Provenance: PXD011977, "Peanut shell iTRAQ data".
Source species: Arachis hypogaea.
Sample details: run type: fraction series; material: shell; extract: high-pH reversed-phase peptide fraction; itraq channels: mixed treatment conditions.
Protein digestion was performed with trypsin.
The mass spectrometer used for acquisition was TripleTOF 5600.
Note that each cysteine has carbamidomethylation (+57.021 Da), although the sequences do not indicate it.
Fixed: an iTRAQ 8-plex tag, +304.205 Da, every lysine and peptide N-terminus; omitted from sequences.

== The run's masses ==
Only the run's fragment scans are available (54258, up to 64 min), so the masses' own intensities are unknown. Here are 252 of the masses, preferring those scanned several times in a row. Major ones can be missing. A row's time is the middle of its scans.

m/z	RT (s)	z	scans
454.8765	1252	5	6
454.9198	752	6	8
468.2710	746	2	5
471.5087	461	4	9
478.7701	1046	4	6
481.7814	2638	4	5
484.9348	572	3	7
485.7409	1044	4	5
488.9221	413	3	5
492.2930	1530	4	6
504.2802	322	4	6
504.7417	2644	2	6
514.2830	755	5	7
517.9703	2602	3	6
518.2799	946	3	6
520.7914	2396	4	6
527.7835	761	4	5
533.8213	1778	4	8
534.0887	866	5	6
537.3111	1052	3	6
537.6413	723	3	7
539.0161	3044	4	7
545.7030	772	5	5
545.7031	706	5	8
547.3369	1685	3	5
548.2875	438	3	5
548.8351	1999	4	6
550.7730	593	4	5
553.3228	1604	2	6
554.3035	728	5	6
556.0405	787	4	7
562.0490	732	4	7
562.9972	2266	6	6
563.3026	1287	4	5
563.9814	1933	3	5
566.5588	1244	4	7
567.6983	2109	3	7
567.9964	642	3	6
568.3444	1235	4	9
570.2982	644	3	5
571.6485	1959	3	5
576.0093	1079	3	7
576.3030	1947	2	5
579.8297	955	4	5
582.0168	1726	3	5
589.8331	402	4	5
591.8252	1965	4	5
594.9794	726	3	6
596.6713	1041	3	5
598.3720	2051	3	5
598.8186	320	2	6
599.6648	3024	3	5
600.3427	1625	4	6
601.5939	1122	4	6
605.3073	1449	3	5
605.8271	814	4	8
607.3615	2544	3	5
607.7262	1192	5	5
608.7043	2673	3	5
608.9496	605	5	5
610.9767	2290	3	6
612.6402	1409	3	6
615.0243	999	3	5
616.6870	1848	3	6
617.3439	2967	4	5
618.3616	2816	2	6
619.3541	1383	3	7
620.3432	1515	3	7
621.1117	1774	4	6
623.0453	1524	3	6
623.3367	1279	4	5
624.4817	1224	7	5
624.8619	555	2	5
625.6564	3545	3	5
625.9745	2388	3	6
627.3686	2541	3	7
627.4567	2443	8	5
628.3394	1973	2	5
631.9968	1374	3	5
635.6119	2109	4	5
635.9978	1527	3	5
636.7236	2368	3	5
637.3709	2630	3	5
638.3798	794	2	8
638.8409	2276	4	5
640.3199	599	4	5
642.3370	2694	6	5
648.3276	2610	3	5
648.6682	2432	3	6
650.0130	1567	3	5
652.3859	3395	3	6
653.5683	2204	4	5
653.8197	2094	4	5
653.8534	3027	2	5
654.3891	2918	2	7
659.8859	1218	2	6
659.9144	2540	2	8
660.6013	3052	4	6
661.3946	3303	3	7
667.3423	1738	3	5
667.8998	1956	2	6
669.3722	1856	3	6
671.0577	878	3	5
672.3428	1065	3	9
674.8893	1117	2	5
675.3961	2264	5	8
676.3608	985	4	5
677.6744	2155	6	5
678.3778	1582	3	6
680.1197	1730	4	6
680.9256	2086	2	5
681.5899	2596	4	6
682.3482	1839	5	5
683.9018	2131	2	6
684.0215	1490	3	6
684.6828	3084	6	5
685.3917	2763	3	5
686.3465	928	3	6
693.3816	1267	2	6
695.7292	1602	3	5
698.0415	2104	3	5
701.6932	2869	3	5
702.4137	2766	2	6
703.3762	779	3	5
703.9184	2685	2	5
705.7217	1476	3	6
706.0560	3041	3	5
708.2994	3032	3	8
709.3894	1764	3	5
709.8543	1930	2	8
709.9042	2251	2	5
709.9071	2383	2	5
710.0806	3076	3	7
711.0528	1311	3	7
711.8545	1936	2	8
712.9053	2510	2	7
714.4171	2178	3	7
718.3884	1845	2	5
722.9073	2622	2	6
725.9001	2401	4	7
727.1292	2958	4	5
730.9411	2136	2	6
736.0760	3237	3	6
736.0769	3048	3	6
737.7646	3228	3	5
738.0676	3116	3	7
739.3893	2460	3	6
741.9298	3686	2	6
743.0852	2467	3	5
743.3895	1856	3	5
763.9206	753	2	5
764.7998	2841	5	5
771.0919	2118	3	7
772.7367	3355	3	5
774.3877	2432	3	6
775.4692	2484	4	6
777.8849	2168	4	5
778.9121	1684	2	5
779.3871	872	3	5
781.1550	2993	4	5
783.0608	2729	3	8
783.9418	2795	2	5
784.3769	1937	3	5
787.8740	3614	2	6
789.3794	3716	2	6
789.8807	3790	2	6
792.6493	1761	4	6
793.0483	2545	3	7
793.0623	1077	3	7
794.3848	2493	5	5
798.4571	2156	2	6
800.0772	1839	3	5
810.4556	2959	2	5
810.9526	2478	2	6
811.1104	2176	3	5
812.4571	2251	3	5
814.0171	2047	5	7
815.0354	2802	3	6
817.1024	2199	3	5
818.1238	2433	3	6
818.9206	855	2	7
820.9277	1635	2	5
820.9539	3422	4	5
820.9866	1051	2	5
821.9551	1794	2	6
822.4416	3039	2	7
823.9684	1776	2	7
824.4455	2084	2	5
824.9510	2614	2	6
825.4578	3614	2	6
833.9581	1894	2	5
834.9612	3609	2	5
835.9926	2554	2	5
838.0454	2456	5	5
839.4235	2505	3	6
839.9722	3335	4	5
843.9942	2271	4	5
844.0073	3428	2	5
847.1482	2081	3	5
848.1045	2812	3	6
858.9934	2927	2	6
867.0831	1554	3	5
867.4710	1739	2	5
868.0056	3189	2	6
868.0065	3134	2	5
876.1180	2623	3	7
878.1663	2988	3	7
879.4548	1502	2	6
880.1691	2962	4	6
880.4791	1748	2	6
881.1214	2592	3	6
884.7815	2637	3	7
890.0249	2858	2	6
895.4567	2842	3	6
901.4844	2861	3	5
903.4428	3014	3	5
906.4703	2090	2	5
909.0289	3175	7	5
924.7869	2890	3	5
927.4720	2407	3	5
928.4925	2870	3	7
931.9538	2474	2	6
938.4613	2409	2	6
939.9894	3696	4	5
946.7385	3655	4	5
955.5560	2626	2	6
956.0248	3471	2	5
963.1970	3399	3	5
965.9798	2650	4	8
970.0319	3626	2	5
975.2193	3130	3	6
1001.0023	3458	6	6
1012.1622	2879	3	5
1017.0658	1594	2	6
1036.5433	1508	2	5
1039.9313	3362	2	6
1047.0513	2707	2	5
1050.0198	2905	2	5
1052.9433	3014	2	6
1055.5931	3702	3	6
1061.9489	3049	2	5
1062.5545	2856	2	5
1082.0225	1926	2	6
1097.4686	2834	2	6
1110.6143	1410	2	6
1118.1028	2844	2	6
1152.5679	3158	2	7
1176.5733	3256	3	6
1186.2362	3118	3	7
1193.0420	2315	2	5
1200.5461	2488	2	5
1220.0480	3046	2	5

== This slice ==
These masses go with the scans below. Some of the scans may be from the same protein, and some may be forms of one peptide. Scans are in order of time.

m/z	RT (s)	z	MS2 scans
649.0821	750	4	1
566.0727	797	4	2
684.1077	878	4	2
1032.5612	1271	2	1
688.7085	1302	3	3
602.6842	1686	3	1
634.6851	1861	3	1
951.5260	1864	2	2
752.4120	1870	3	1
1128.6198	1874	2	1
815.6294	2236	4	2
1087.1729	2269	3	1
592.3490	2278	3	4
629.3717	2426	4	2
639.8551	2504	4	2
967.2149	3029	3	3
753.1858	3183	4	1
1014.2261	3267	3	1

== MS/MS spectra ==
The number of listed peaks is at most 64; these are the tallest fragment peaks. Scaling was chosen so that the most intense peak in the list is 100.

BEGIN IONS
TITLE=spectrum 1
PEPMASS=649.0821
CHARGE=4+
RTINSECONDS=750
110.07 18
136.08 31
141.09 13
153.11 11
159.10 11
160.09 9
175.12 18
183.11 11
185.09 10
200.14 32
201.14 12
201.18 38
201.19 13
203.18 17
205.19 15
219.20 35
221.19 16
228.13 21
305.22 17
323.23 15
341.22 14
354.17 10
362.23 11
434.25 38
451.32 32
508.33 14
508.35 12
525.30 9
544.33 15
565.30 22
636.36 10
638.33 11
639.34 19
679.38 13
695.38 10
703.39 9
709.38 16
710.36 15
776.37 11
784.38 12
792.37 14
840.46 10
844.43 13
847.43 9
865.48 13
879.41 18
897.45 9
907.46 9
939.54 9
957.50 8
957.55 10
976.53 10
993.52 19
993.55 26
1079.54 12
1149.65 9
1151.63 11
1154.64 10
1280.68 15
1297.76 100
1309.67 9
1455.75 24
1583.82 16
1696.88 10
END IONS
Proposed sequence: EMASSSLQFNEQSENKR, probability 0.90
Source protein: starch synthase (Ahy_B10g105501, A0A444X849)
Assigned peaks: 434.25 (b1); 1455.75 (y9); 565.30 (b2); 175.12 (y1); 879.41 (b6-H2O); 305.22 (intact tag); 1583.82 (y10); 792.37 (b5-H2O); 1696.88 (y11)

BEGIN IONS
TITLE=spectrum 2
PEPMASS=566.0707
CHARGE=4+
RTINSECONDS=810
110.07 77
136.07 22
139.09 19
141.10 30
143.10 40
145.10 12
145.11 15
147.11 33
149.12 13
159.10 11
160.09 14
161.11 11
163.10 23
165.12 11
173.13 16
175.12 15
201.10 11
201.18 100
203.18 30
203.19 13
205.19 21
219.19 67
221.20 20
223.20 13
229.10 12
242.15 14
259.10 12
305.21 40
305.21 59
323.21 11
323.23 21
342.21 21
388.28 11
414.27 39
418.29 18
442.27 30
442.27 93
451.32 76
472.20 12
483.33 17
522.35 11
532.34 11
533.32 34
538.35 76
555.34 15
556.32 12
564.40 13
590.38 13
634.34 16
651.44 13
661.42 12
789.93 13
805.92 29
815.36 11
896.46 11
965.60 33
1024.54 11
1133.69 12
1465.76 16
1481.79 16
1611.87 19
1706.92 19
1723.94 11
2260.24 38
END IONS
Proposed sequence: HIQLAVRN[Deamidated]DEELSK, probability 0.95
Source protein: Histone H2A (Ahy_A03g014941, A0A445A444)
Assigned peaks: 442.27 (b1); 110.07 (immonium H); 451.32 (y1); 538.35 (y2); 305.21 (intact tag); 414.27 (a1); 805.92 (b11 2+); 342.21 (b3 2+); 1706.92 (y12); 1465.76 (y10); 1481.79 (b10); 789.93 (y11 2+); 651.44 (y3); 1024.54 (y6); 1723.94 (b12)

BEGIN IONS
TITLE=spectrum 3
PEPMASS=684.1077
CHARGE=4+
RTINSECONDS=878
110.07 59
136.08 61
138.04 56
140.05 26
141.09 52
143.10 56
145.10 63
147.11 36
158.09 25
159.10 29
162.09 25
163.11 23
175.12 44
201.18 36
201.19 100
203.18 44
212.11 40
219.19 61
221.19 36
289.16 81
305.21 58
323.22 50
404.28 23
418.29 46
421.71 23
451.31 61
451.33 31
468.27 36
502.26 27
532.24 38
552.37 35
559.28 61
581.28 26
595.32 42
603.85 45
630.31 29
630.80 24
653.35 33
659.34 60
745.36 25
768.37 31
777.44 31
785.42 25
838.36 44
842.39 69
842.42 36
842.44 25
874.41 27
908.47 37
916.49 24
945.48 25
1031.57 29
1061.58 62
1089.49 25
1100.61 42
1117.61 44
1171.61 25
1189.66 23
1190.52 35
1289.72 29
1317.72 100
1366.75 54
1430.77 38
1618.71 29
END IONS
Proposed sequence: ARPSESVSAQLLTSQDEAGPTER, probability 0.99
Source protein: protein-serine/threonine phosphatase (Ahy_B09g096092, A0A444XI67)
Assigned peaks: 1317.72 (b10); 559.28 (y5); 175.12 (y1); 595.32 (b9 2+); 1100.61 (b8-H2O); 1430.77 (b11); 1190.52 (y11); 1031.57 (b7); 630.31 (y6); 874.41 (y8); 502.26 (y4); 158.09 (y1-NH3); 1089.49 (y10); 1189.66 (b9)

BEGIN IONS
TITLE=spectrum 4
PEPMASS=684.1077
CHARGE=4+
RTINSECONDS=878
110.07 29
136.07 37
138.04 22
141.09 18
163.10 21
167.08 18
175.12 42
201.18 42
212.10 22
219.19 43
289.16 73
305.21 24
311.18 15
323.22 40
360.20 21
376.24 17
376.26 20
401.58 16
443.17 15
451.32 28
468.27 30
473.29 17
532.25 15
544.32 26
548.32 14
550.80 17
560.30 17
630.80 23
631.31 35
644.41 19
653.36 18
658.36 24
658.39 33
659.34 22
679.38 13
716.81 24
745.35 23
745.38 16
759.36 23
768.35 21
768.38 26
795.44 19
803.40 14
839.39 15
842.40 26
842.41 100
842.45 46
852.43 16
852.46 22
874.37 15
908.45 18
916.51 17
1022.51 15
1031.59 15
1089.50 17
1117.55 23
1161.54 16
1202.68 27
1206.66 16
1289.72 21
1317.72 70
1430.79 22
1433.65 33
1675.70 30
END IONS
The same precursor as scan 3 and at about the same time. Shared peaks include that scan's b10, b11 and y1.
Proposed sequence: ARPSESVSAQLLTSQDEAGPTER, probability 0.90
Source protein: protein-serine/threonine phosphatase (Ahy_B09g096092, A0A444XI67)
Assigned peaks: 1317.72 (b10); 175.12 (y1); 759.36 (y7); 1430.79 (b11); 1289.72 (a10); 376.26 (b1); 550.80 (b8-H2O 2+); 874.37 (y8); 1031.59 (b7)

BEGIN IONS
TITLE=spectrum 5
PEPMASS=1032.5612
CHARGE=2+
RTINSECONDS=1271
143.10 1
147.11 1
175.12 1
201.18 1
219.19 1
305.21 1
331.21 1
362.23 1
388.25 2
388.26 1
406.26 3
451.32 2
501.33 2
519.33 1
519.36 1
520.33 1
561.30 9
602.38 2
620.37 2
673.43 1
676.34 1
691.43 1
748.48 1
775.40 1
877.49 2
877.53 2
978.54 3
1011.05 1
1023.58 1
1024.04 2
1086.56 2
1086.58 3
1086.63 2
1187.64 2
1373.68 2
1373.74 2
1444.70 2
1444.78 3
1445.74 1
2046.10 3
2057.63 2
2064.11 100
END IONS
Proposed sequence: TLTAGETPTIVDTEVGR, probability 0.99
Source protein: CN hydrolase domain-containing protein (Ahy_B10g105925, A0A444X977)
Assigned peaks: 2064.11 (precursor); 561.30 (y5); 978.54 (b7); 1086.58 (y10); 406.26 (b1); 1373.68 (y13); 877.49 (b6); 1444.70 (y14); 602.38 (b3-H2O); 501.33 (b2-H2O); 1024.04 (precursor-NH3 2+); 1187.64 (y11); 305.21 (intact tag); 331.21 (y3); 691.43 (b4); 175.12 (y1); 775.40 (y7); 673.43 (b4-H2O)

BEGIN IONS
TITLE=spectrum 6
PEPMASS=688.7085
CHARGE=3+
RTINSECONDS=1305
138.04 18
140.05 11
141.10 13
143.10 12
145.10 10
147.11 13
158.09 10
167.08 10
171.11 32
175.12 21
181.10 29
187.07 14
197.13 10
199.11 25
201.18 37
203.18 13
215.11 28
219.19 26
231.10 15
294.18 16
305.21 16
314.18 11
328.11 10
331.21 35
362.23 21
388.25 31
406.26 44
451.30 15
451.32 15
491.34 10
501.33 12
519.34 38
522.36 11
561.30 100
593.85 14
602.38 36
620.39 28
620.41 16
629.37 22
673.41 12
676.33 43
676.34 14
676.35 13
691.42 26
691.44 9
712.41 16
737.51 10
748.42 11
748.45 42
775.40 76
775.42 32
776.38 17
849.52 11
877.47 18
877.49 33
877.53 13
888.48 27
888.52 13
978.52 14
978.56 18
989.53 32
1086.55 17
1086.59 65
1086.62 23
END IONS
Same neutral mass as scan 5, at another charge. Shared peaks include that scan's b4, b6, b7, y1, y3, y5, y7 and y10.
Proposed sequence: TLTAGETPTIVDTEVGR, probability 0.99
Source protein: CN hydrolase domain-containing protein (Ahy_B10g105925, A0A444X977)
Assigned peaks: 561.30 (y5); 775.40 (y7); 1086.59 (y10); 406.26 (b1); 676.33 (y6); 748.45 (b5); 519.34 (b2); 602.38 (b3-H2O); 331.21 (y3); 877.49 (b6); 989.53 (y9); 171.11 (internal TP-CO); 181.10 (internal TP-H2O); 620.39 (b3); 888.48 (y8); 691.42 (b4); 199.11 (internal TP); 175.12 (y1); 978.56 (b7); 231.10 (internal ET); 187.07 (internal GE); 501.33 (b2-H2O); 673.41 (b4-H2O); 314.18 (y3-NH3); 158.09 (y1-NH3); 491.34 (a2)

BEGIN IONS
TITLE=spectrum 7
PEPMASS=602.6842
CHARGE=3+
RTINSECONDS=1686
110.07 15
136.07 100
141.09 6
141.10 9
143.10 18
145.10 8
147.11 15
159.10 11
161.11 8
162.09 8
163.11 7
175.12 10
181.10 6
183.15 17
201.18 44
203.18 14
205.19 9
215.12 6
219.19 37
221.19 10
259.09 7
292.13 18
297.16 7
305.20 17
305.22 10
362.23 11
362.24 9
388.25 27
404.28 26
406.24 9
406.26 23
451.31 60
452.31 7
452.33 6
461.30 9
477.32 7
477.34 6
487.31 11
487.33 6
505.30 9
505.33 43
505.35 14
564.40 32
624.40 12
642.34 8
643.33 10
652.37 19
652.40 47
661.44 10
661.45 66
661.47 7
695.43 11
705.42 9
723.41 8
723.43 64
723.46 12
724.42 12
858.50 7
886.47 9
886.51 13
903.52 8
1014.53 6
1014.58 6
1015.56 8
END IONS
Proposed sequence: TVFAYQMPLK, probability 0.99
Source protein: RRM domain-containing protein (Ahy_B03g063584, A0A444ZXQ0)
Assigned peaks: 136.07 (immonium Y); 661.45 (y3); 723.43 (b4); 451.31 (y1); 652.40 (b3); 505.33 (b2); 564.40 (y2); 406.26 (b1); 292.13 (internal YQ); 886.51 (b5); 624.40 (a3); 487.31 (b2-H2O); 705.42 (b4-H2O); 903.52 (y5-NH3); 858.50 (a5); 477.34 (a2)

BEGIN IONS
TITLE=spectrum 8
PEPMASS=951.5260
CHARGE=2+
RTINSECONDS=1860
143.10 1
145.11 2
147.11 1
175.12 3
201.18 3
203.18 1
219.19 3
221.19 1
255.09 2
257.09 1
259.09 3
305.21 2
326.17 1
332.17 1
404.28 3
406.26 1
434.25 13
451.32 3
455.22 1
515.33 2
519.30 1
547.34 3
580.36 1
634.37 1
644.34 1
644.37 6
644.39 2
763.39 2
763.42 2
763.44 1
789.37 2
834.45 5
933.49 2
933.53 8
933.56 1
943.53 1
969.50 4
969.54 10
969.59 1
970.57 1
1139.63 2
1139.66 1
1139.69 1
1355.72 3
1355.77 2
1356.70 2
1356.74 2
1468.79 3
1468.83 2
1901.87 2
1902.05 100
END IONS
Proposed sequence: EISEAVPIDEVAGIR, probability 0.99
Source protein: NADP-dependent oxidoreductase domain-containing protein (Ahy_A06g027506, A0A445CNX1)
Assigned peaks: 1902.05 (precursor); 434.25 (b1); 969.54 (y9); 933.53 (b6); 644.37 (y6); 834.45 (b5); 547.34 (b2); 1355.72 (y13); 1468.79 (y14); 175.12 (y1); 763.42 (b4); 305.21 (intact tag); 515.33 (y5); 1139.63 (y11); 634.37 (b3); 406.26 (a1)

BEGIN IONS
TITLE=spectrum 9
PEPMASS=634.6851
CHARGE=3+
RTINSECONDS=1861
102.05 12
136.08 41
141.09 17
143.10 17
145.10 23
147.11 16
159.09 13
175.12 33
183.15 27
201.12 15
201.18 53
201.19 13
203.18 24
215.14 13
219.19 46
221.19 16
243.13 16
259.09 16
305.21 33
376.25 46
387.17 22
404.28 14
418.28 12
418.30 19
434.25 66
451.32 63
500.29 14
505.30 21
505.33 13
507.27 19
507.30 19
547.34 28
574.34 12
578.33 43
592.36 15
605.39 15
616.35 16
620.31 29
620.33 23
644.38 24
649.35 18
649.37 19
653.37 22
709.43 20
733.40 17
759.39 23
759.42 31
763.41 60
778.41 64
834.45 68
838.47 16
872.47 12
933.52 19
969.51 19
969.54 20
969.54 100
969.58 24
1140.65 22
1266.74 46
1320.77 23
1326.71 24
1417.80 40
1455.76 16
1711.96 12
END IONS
The same neutral mass as scan 8, in a different charge state and at about the same time. The peaks in common include scan 8's b1, b2, b4, b5, b6, y1, y6 and y9.
Proposed sequence: EISEAVPIDEVAGIR, probability 0.99
Source protein: NADP-dependent oxidoreductase domain-containing protein (Ahy_A06g027506, A0A445CNX1)
Assigned peaks: 834.45 (b5); 434.25 (b1); 763.41 (b4); 305.21 (intact tag); 175.12 (y1); 547.34 (b2); 644.38 (y6); 759.39 (y7); 969.54 (y9); 933.52 (b6); 616.35 (b3-H2O); 872.47 (y8)
Likely co-fragmented peptide: AMAAEIEVVDGPNDEGEMFTRPGK (5+, m/z 635.12): 451.32 (y1); 578.33 (b3); 605.39 (y3); 778.41 (b5); 1140.65 (y7); 1326.71 (y9); 1455.76 (y10)

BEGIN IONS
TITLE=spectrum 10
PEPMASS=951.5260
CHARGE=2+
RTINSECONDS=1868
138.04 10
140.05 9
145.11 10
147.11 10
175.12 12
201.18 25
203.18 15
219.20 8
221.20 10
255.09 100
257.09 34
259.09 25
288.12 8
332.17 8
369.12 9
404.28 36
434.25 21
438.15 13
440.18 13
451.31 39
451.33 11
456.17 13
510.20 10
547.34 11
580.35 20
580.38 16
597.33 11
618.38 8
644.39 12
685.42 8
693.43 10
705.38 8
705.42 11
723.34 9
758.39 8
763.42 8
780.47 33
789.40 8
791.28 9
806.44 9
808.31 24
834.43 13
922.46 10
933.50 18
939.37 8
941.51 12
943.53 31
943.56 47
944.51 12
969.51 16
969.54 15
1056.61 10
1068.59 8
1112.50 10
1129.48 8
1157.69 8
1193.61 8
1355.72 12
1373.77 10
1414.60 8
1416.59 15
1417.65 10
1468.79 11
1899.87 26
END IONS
Same precursor as scan 8 and at about the same time. Shared peaks include that scan's b1, b2, b4, b5, y1, y9, y13 and y14.
Proposed sequence: EISEAVPIDEVAGIR, probability 0.90
Source protein: NADP-dependent oxidoreductase domain-containing protein (Ahy_A06g027506, A0A445CNX1)
Assigned peaks: 434.25 (b1); 933.50 (b6); 969.54 (y9); 834.43 (b5); 175.12 (y1); 1355.72 (y13); 1468.79 (y14); 547.34 (b2); 763.42 (b4); 1068.59 (y10)

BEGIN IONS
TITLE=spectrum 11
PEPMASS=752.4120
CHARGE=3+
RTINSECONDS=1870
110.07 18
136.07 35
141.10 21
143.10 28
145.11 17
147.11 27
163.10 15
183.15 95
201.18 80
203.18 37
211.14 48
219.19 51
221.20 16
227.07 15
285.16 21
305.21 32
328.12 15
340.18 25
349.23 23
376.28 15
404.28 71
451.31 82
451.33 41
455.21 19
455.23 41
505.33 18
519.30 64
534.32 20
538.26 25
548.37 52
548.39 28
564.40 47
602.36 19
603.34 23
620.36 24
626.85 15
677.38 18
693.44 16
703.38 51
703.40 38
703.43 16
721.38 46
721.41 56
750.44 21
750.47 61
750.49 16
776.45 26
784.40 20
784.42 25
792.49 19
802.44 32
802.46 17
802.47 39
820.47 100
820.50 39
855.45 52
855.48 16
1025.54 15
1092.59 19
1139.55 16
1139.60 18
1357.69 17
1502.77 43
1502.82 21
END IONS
Proposed sequence: VDTSVPIEQTMGELK, probability 0.99
Source protein: NADP-dependent oxidoreductase domain-containing protein (Ahy_A06g027506, A0A445CNX1)
Assigned peaks: 451.31 (y1); 404.28 (b1); 519.30 (b2); 750.47 (y4); 564.40 (y2); 305.21 (intact tag); 340.18 (internal PIE); 620.36 (b3); 602.36 (b3-H2O); 1092.59 (y7-H2O); 1357.69 (b10-NH3); 693.44 (y3); 376.28 (a1)

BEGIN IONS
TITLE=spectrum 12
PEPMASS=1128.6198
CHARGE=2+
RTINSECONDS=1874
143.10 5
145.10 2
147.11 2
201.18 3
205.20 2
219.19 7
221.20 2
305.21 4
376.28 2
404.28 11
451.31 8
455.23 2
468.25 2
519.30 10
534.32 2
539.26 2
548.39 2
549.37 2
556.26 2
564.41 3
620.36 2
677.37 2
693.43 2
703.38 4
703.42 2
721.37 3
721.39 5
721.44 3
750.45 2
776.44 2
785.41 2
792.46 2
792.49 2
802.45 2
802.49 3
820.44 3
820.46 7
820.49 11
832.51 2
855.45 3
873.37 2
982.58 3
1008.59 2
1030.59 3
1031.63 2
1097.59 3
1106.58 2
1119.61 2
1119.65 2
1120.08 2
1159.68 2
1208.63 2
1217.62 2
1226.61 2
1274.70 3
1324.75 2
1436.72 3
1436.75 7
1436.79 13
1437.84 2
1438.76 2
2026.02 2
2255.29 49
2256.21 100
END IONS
Proposed sequence: VDTTVPIEDTMGELK, probability 0.99
Source protein: NADP-dependent oxidoreductase domain-containing protein (Ahy_A06g027506, A0A445CNX1)
Assigned peaks: 2256.21 (precursor); 404.28 (b1); 519.30 (b2); 451.31 (y1); 820.46 (b5); 1436.75 (y10); 721.39 (b4); 703.38 (b4-H2O); 305.21 (intact tag); 1097.59 (y7); 564.41 (y2); 1030.59 (b7); 1274.70 (b9); 1226.61 (y8); 802.45 (b5-H2O); 750.45 (y4); 620.36 (b3); 1120.08 (precursor-NH3 2+); 1119.61 (precursor-H2O 2+); 693.43 (y3); 376.28 (a1); 1208.63 (y8-H2O)

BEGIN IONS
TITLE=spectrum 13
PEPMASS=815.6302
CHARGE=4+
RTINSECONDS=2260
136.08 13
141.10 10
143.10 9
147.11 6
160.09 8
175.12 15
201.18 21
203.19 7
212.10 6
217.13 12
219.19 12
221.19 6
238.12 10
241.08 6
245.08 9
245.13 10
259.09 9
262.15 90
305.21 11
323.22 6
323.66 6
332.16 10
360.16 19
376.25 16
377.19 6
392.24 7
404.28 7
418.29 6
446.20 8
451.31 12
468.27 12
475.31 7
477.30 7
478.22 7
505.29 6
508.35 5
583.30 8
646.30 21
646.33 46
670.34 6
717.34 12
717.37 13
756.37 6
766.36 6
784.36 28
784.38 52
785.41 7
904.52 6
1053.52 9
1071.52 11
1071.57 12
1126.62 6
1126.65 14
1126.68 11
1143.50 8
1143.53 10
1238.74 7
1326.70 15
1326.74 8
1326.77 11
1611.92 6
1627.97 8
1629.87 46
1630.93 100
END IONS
Proposed sequence: YDSNPFDEEEVNPFSNPGTVAPATN[Deamidated]SR, probability 0.90
Source protein: Secretory carrier-associated membrane protein (Ahy_A03g011671, A0A445DRE2)
Assigned peaks: 262.15 (y2); 784.38 (b4); 646.30 (y6); 175.12 (y1); 136.08 (immonium Y); 717.34 (y7); 468.27 (b1); 245.13 (y2-NH3); 1143.53 (b7); 332.16 (internal PFS); 1053.52 (y11-H2O); 583.30 (b2); 446.20 (internal SNPF); 478.22 (y4); 670.34 (b3); 766.36 (b4-H2O); 323.66 (y6 2+)

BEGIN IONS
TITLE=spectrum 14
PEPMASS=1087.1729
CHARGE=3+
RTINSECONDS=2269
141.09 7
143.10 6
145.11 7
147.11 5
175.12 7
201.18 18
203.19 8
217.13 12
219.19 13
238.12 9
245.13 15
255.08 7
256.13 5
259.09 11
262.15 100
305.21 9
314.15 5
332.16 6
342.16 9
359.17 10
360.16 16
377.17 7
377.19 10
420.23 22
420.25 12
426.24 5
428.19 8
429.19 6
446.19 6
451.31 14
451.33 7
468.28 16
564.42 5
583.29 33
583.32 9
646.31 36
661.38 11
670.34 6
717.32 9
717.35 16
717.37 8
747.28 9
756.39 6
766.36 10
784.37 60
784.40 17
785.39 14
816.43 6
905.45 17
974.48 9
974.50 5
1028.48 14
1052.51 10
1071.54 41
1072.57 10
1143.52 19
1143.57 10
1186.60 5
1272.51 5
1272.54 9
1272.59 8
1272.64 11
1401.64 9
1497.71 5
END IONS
Same neutral mass as scan 13, in a different charge state and at about the same time. The peaks in common include that scan's b2, b3, b4, b7, y1, y2, y6 and y7.
Proposed sequence: YDSNPFDEEEVNPFSNPGTVAPATN[Deamidated]SR, probability 0.98
Source protein: Secretory carrier-associated membrane protein (Ahy_A03g011671, A0A445DRE2)
Assigned peaks: 262.15 (y2); 784.37 (b4); 1071.54 (y11); 646.31 (y6); 583.29 (b2); 1143.52 (b7); 360.16 (y3-NH3); 468.28 (b1); 717.35 (y7); 245.13 (internal PF); 1028.48 (b6); 217.13 (internal PF-CO); 1272.64 (y13); 359.17 (y3-H2O); 766.36 (b4-H2O); 1401.64 (b9); 305.21 (intact tag); 974.48 (y10); 747.28 (internal PFDEEE); 1272.59 (b8); 175.12 (y1); 816.43 (y8); 670.34 (b3)

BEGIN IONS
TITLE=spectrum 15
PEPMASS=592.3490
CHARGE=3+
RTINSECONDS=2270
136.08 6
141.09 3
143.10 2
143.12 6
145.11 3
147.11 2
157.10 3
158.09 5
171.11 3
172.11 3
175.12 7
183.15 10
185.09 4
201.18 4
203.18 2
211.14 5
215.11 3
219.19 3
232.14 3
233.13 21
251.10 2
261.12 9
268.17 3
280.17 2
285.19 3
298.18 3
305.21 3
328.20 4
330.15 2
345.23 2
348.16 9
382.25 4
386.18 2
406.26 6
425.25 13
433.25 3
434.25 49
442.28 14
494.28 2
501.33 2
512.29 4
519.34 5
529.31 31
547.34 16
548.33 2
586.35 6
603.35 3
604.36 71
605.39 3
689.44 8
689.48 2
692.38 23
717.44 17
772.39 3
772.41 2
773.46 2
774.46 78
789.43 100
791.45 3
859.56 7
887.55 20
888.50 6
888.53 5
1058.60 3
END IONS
Proposed sequence: ELGIGIVPYSPLGR, probability 0.99
Source protein: NADP-dependent oxidoreductase domain-containing protein (Ahy_A06g027506, A0A445CNX1)
Assigned peaks: 789.43 (y7); 774.46 (b5); 604.36 (b3); 434.25 (b1); 529.31 (y5); 692.38 (y6); 233.13 (internal PY-CO); 887.55 (b6); 717.44 (b4); 547.34 (b2); 442.28 (y4); 425.25 (y4-NH3); 183.15 (internal PL-CO); 261.12 (internal PY); 348.16 (internal PYS); 175.12 (y1); 859.56 (a6); 586.35 (y11 2+); 888.50 (y8); 136.08 (immonium Y); 143.12 (internal LG-CO); 406.26 (a1); 211.14 (internal PL); 519.34 (a2); 158.09 (y1-NH3); 185.09 (internal SP); 512.29 (y5-NH3); 328.20 (y3-NH3); 215.11 (y2-NH3); 157.10 (internal SP-CO); 268.17 (internal PLG); 772.39 (y7-NH3); 298.18 (internal SPL); 232.14 (y2); 171.11 (internal LG); 1058.60 (y10); 330.15 (internal PYS-H2O); 280.17 (internal SPL-H2O); 251.10 (internal YS); 345.23 (y3)

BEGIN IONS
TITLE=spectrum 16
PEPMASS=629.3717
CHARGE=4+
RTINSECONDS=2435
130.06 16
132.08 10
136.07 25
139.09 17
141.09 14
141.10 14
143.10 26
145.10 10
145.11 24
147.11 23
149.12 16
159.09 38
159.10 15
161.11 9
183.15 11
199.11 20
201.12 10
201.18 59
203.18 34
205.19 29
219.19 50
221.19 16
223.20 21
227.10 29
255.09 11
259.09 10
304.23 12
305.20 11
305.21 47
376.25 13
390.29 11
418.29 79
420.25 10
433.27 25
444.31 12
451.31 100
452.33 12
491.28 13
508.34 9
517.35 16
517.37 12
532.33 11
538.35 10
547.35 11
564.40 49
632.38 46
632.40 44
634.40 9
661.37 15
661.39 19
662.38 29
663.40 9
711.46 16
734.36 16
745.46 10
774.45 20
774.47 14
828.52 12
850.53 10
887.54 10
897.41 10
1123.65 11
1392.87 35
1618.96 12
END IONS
Proposed sequence: unassigned

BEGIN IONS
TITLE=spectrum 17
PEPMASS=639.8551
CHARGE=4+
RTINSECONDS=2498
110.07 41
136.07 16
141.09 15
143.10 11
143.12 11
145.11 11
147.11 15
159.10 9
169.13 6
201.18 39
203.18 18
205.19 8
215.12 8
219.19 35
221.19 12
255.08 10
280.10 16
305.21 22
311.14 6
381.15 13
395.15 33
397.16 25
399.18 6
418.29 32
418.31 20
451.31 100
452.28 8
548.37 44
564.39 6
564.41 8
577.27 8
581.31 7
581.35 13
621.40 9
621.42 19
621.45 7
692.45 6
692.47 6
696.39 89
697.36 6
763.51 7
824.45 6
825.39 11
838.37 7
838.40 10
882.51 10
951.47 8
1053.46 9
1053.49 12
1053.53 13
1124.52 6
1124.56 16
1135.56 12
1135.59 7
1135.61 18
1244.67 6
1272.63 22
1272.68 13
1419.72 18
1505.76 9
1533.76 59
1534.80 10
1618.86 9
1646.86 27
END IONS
Proposed sequence: LYDPIGGDHFNIFAAGLK, probability 0.90
Assigned peaks: 451.31 (y1); 696.39 (b3); 1533.76 (b11); 110.07 (immonium H); 418.29 (b1); 1646.86 (b12); 1272.63 (b9); 305.21 (intact tag); 621.42 (y3); 1419.72 (b10); 136.07 (immonium Y); 581.35 (b2); 1618.86 (a12); 1505.76 (a11); 564.41 (y2); 577.27 (internal PIGGDH); 1135.59 (b8); 763.51 (y5); 399.18 (internal HFN); 692.47 (y4)

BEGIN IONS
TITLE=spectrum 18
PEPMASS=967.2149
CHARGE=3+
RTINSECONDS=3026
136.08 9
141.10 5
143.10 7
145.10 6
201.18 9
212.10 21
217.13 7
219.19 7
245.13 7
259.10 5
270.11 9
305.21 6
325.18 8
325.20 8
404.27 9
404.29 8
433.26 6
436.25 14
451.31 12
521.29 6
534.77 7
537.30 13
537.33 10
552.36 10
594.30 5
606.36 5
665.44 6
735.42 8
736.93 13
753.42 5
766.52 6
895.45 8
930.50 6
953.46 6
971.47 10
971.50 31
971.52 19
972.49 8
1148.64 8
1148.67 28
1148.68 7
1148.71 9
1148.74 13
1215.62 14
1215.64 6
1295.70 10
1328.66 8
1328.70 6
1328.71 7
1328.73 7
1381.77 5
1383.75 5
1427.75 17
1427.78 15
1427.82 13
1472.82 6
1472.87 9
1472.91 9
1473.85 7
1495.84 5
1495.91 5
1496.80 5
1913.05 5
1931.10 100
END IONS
Proposed sequence: VSSYTEPFLVPNLPGDITLTK, probability 0.90
Source protein: Glycosyltransferase (Ahy_A03g014487, A0A445DY27)
Assigned peaks: 971.50 (b6); 1427.78 (b10); 1215.62 (b8); 736.93 (y11 2+); 451.31 (y1); 552.36 (y2); 136.08 (immonium Y); 404.27 (b1); 270.11 (internal PGD); 1472.87 (y11); 1148.68 (y8); 665.44 (y3); 1328.70 (b9)

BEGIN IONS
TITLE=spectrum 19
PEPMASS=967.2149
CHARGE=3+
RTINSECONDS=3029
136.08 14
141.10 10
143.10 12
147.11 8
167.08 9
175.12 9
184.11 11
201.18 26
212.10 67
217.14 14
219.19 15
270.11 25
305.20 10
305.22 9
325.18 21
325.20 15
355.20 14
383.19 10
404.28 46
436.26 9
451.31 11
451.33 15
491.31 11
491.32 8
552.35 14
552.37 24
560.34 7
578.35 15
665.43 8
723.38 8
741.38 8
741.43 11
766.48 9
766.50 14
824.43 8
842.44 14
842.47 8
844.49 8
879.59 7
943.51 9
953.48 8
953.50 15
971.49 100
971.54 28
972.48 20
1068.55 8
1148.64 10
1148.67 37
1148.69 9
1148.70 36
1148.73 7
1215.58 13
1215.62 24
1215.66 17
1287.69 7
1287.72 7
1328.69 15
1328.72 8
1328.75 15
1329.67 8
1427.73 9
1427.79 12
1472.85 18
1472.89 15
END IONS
Same precursor as scan 18 and at about the same time. Recurring here: that scan's b6, b8, b9, b10, y1, y2, y8 and y11.
Proposed sequence: VSSYTEPFLVPNLPGDITLTK, probability 0.99
Source protein: Glycosyltransferase (Ahy_A03g014487, A0A445DY27)
Assigned peaks: 971.49 (b6); 404.28 (b1); 270.11 (internal PGD); 552.37 (y2); 1215.62 (b8); 1472.85 (y11); 1328.69 (b9); 578.35 (b3); 136.08 (immonium Y); 842.44 (b5); 766.50 (y4); 1427.79 (b10); 451.31 (y1); 491.31 (b2); 383.19 (internal LPGD); 1148.69 (y8); 943.51 (a6); 953.48 (b6-H2O); 1068.55 (b7); 824.43 (b5-H2O); 560.34 (b3-H2O); 879.59 (y5)

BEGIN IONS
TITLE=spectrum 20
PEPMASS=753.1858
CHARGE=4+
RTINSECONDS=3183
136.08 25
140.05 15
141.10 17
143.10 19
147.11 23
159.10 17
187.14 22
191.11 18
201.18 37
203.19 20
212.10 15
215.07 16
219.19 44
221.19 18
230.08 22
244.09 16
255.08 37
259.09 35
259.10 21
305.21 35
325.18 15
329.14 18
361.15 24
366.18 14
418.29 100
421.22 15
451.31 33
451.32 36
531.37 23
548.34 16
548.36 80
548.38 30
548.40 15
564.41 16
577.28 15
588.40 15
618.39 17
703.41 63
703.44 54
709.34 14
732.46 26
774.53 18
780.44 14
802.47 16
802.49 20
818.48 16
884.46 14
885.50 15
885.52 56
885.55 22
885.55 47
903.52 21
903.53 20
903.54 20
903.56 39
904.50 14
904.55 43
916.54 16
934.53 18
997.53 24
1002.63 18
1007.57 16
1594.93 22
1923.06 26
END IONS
Proposed sequence: LLGDVTIAN[Deamidated]GGVMPN[Deamidated]IHNLLLPK, probability 0.60; or LLGDVTIAN[Deamidated]GGVMPNIHN[Deamidated]LLLPK, probability 0.30
Source protein: Histone H2A (Ahy_A03g014941, A0A445A444)
Assigned peaks (top candidate): 418.29 (b1); 885.52 (b6-H2O); 703.44 (b4); 451.32 (y1); 548.38 (y2); 732.46 (y10 2+); 1923.06 (y15); 531.37 (b2); 1594.93 (y11); 230.08 (internal N[Deamidated]GG); 802.49 (b5); 903.54 (b6); 329.14 (internal N[Deamidated]GGV); 774.53 (y4); 244.09 (internal AN[Deamidated]G); 588.40 (b3); 366.18 (internal N[Deamidated]IH)

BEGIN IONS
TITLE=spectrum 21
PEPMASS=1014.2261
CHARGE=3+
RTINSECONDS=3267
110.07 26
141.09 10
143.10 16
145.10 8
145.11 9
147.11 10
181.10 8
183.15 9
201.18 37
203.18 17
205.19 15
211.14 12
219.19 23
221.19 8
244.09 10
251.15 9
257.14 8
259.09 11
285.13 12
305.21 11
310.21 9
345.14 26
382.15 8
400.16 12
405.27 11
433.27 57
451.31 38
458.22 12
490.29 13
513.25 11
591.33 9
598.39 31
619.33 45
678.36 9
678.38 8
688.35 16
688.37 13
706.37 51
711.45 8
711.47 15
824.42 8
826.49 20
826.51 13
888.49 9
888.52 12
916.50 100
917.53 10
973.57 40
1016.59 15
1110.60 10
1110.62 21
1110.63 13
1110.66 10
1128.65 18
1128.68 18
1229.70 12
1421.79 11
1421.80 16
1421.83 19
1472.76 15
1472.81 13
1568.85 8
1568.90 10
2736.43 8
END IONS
Proposed sequence: QGESPLVLTQDFPTLHFDIFK, probability 0.99
Source protein: Uncharacterized protein (Ahy_A05g023777, A0A445D4P0)
Assigned peaks: 916.50 (b6); 433.27 (b1); 706.37 (b4); 619.33 (b3); 973.57 (y5); 451.31 (y1); 598.39 (y2); 110.07 (immonium H); 1110.62 (y16-H2O 2+); 826.49 (y4); 1128.65 (b8); 688.35 (b4-H2O); 1421.80 (y9); 711.47 (y3); 1110.63 (y6); 490.29 (b2); 1472.81 (b11); 400.16 (internal HFD); 285.13 (internal HF); 211.14 (internal PL); 1229.70 (b9); 458.22 (internal LTQD); 405.27 (a1); 305.21 (intact tag); 513.25 (internal LHFD); 244.09 (internal QD); 1110.66 (b8-H2O); 591.33 (a3); 310.21 (internal PLV); 251.15 (internal LH); 183.15 (internal PL-CO); 1568.85 (y10); 257.14 (internal HF-CO)

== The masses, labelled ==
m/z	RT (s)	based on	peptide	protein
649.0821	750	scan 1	EMASSSLQFNEQSENKR	starch synthase (A0A444X849)
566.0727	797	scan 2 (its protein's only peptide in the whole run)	HIQLAVRN[Deamidated]DEELSK	Histone H2A (A0A445A444) (rests on one peptide)
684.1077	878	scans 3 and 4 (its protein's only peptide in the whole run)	ARPSESVSAQLLTSQDEAGPTER	protein-serine/threonine phosphatase (A0A444XI67) (rests on one peptide)
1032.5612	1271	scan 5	TLTAGETPTIVDTEVGR	CN hydrolase domain-containing protein (A0A444X977)
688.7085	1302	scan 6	TLTAGETPTIVDTEVGR	CN hydrolase domain-containing protein (A0A444X977)
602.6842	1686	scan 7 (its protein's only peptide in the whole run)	TVFAYQMPLK	RRM domain-containing protein (A0A444ZXQ0) (rests on one peptide)
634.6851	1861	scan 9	EISEAVPIDEVAGIR	NADP-dependent oxidoreductase domain-containing protein (A0A445CNX1)
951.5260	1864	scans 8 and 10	EISEAVPIDEVAGIR	NADP-dependent oxidoreductase domain-containing protein (A0A445CNX1)
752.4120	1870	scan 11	VDTSVPIEQTMGELK	NADP-dependent oxidoreductase domain-containing protein (A0A445CNX1)
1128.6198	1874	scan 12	VDTTVPIEDTMGELK	NADP-dependent oxidoreductase domain-containing protein (A0A445CNX1)
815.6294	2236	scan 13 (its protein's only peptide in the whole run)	YDSNPFDEEEVNPFSNPGTVAPATN[Deamidated]SR	Secretory carrier-associated membrane protein (A0A445DRE2) (rests on one peptide)
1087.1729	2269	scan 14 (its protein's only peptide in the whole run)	YDSNPFDEEEVNPFSNPGTVAPATN[Deamidated]SR	Secretory carrier-associated membrane protein (A0A445DRE2) (rests on one peptide)
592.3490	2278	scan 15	ELGIGIVPYSPLGR	NADP-dependent oxidoreductase domain-containing protein (A0A445CNX1)
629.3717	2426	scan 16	unknown	-
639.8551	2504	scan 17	LYDPIGGDHFNIFAAGLK	-
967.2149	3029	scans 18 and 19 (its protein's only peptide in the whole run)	VSSYTEPFLVPNLPGDITLTK	Glycosyltransferase (A0A445DY27) (rests on one peptide)
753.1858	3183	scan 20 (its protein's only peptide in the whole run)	LLGDVTIAN[Deamidated]GGVMPN[Deamidated]IHNLLLPK (site uncertain)	Histone H2A (A0A445A444) (rests on one peptide)
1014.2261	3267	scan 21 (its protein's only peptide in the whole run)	QGESPLVLTQDFPTLHFDIFK	Uncharacterized protein (A0A445D4P0) (rests on one peptide)

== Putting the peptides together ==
- Scans 2 and 20: 2 peptides of Histone H2A (Ahy_A03g014941, A0A445A444). These scans cover residues 84-120 of its 134 residues.
- Scans 8, 9, 10, 11, 12 and 15: 4 peptides of NADP-dependent oxidoreductase domain-containing protein (Ahy_A06g027506, A0A445CNX1). These scans cover residues 137-151, 205-218, 313-327 and 1151-1165 of its 1361 residues.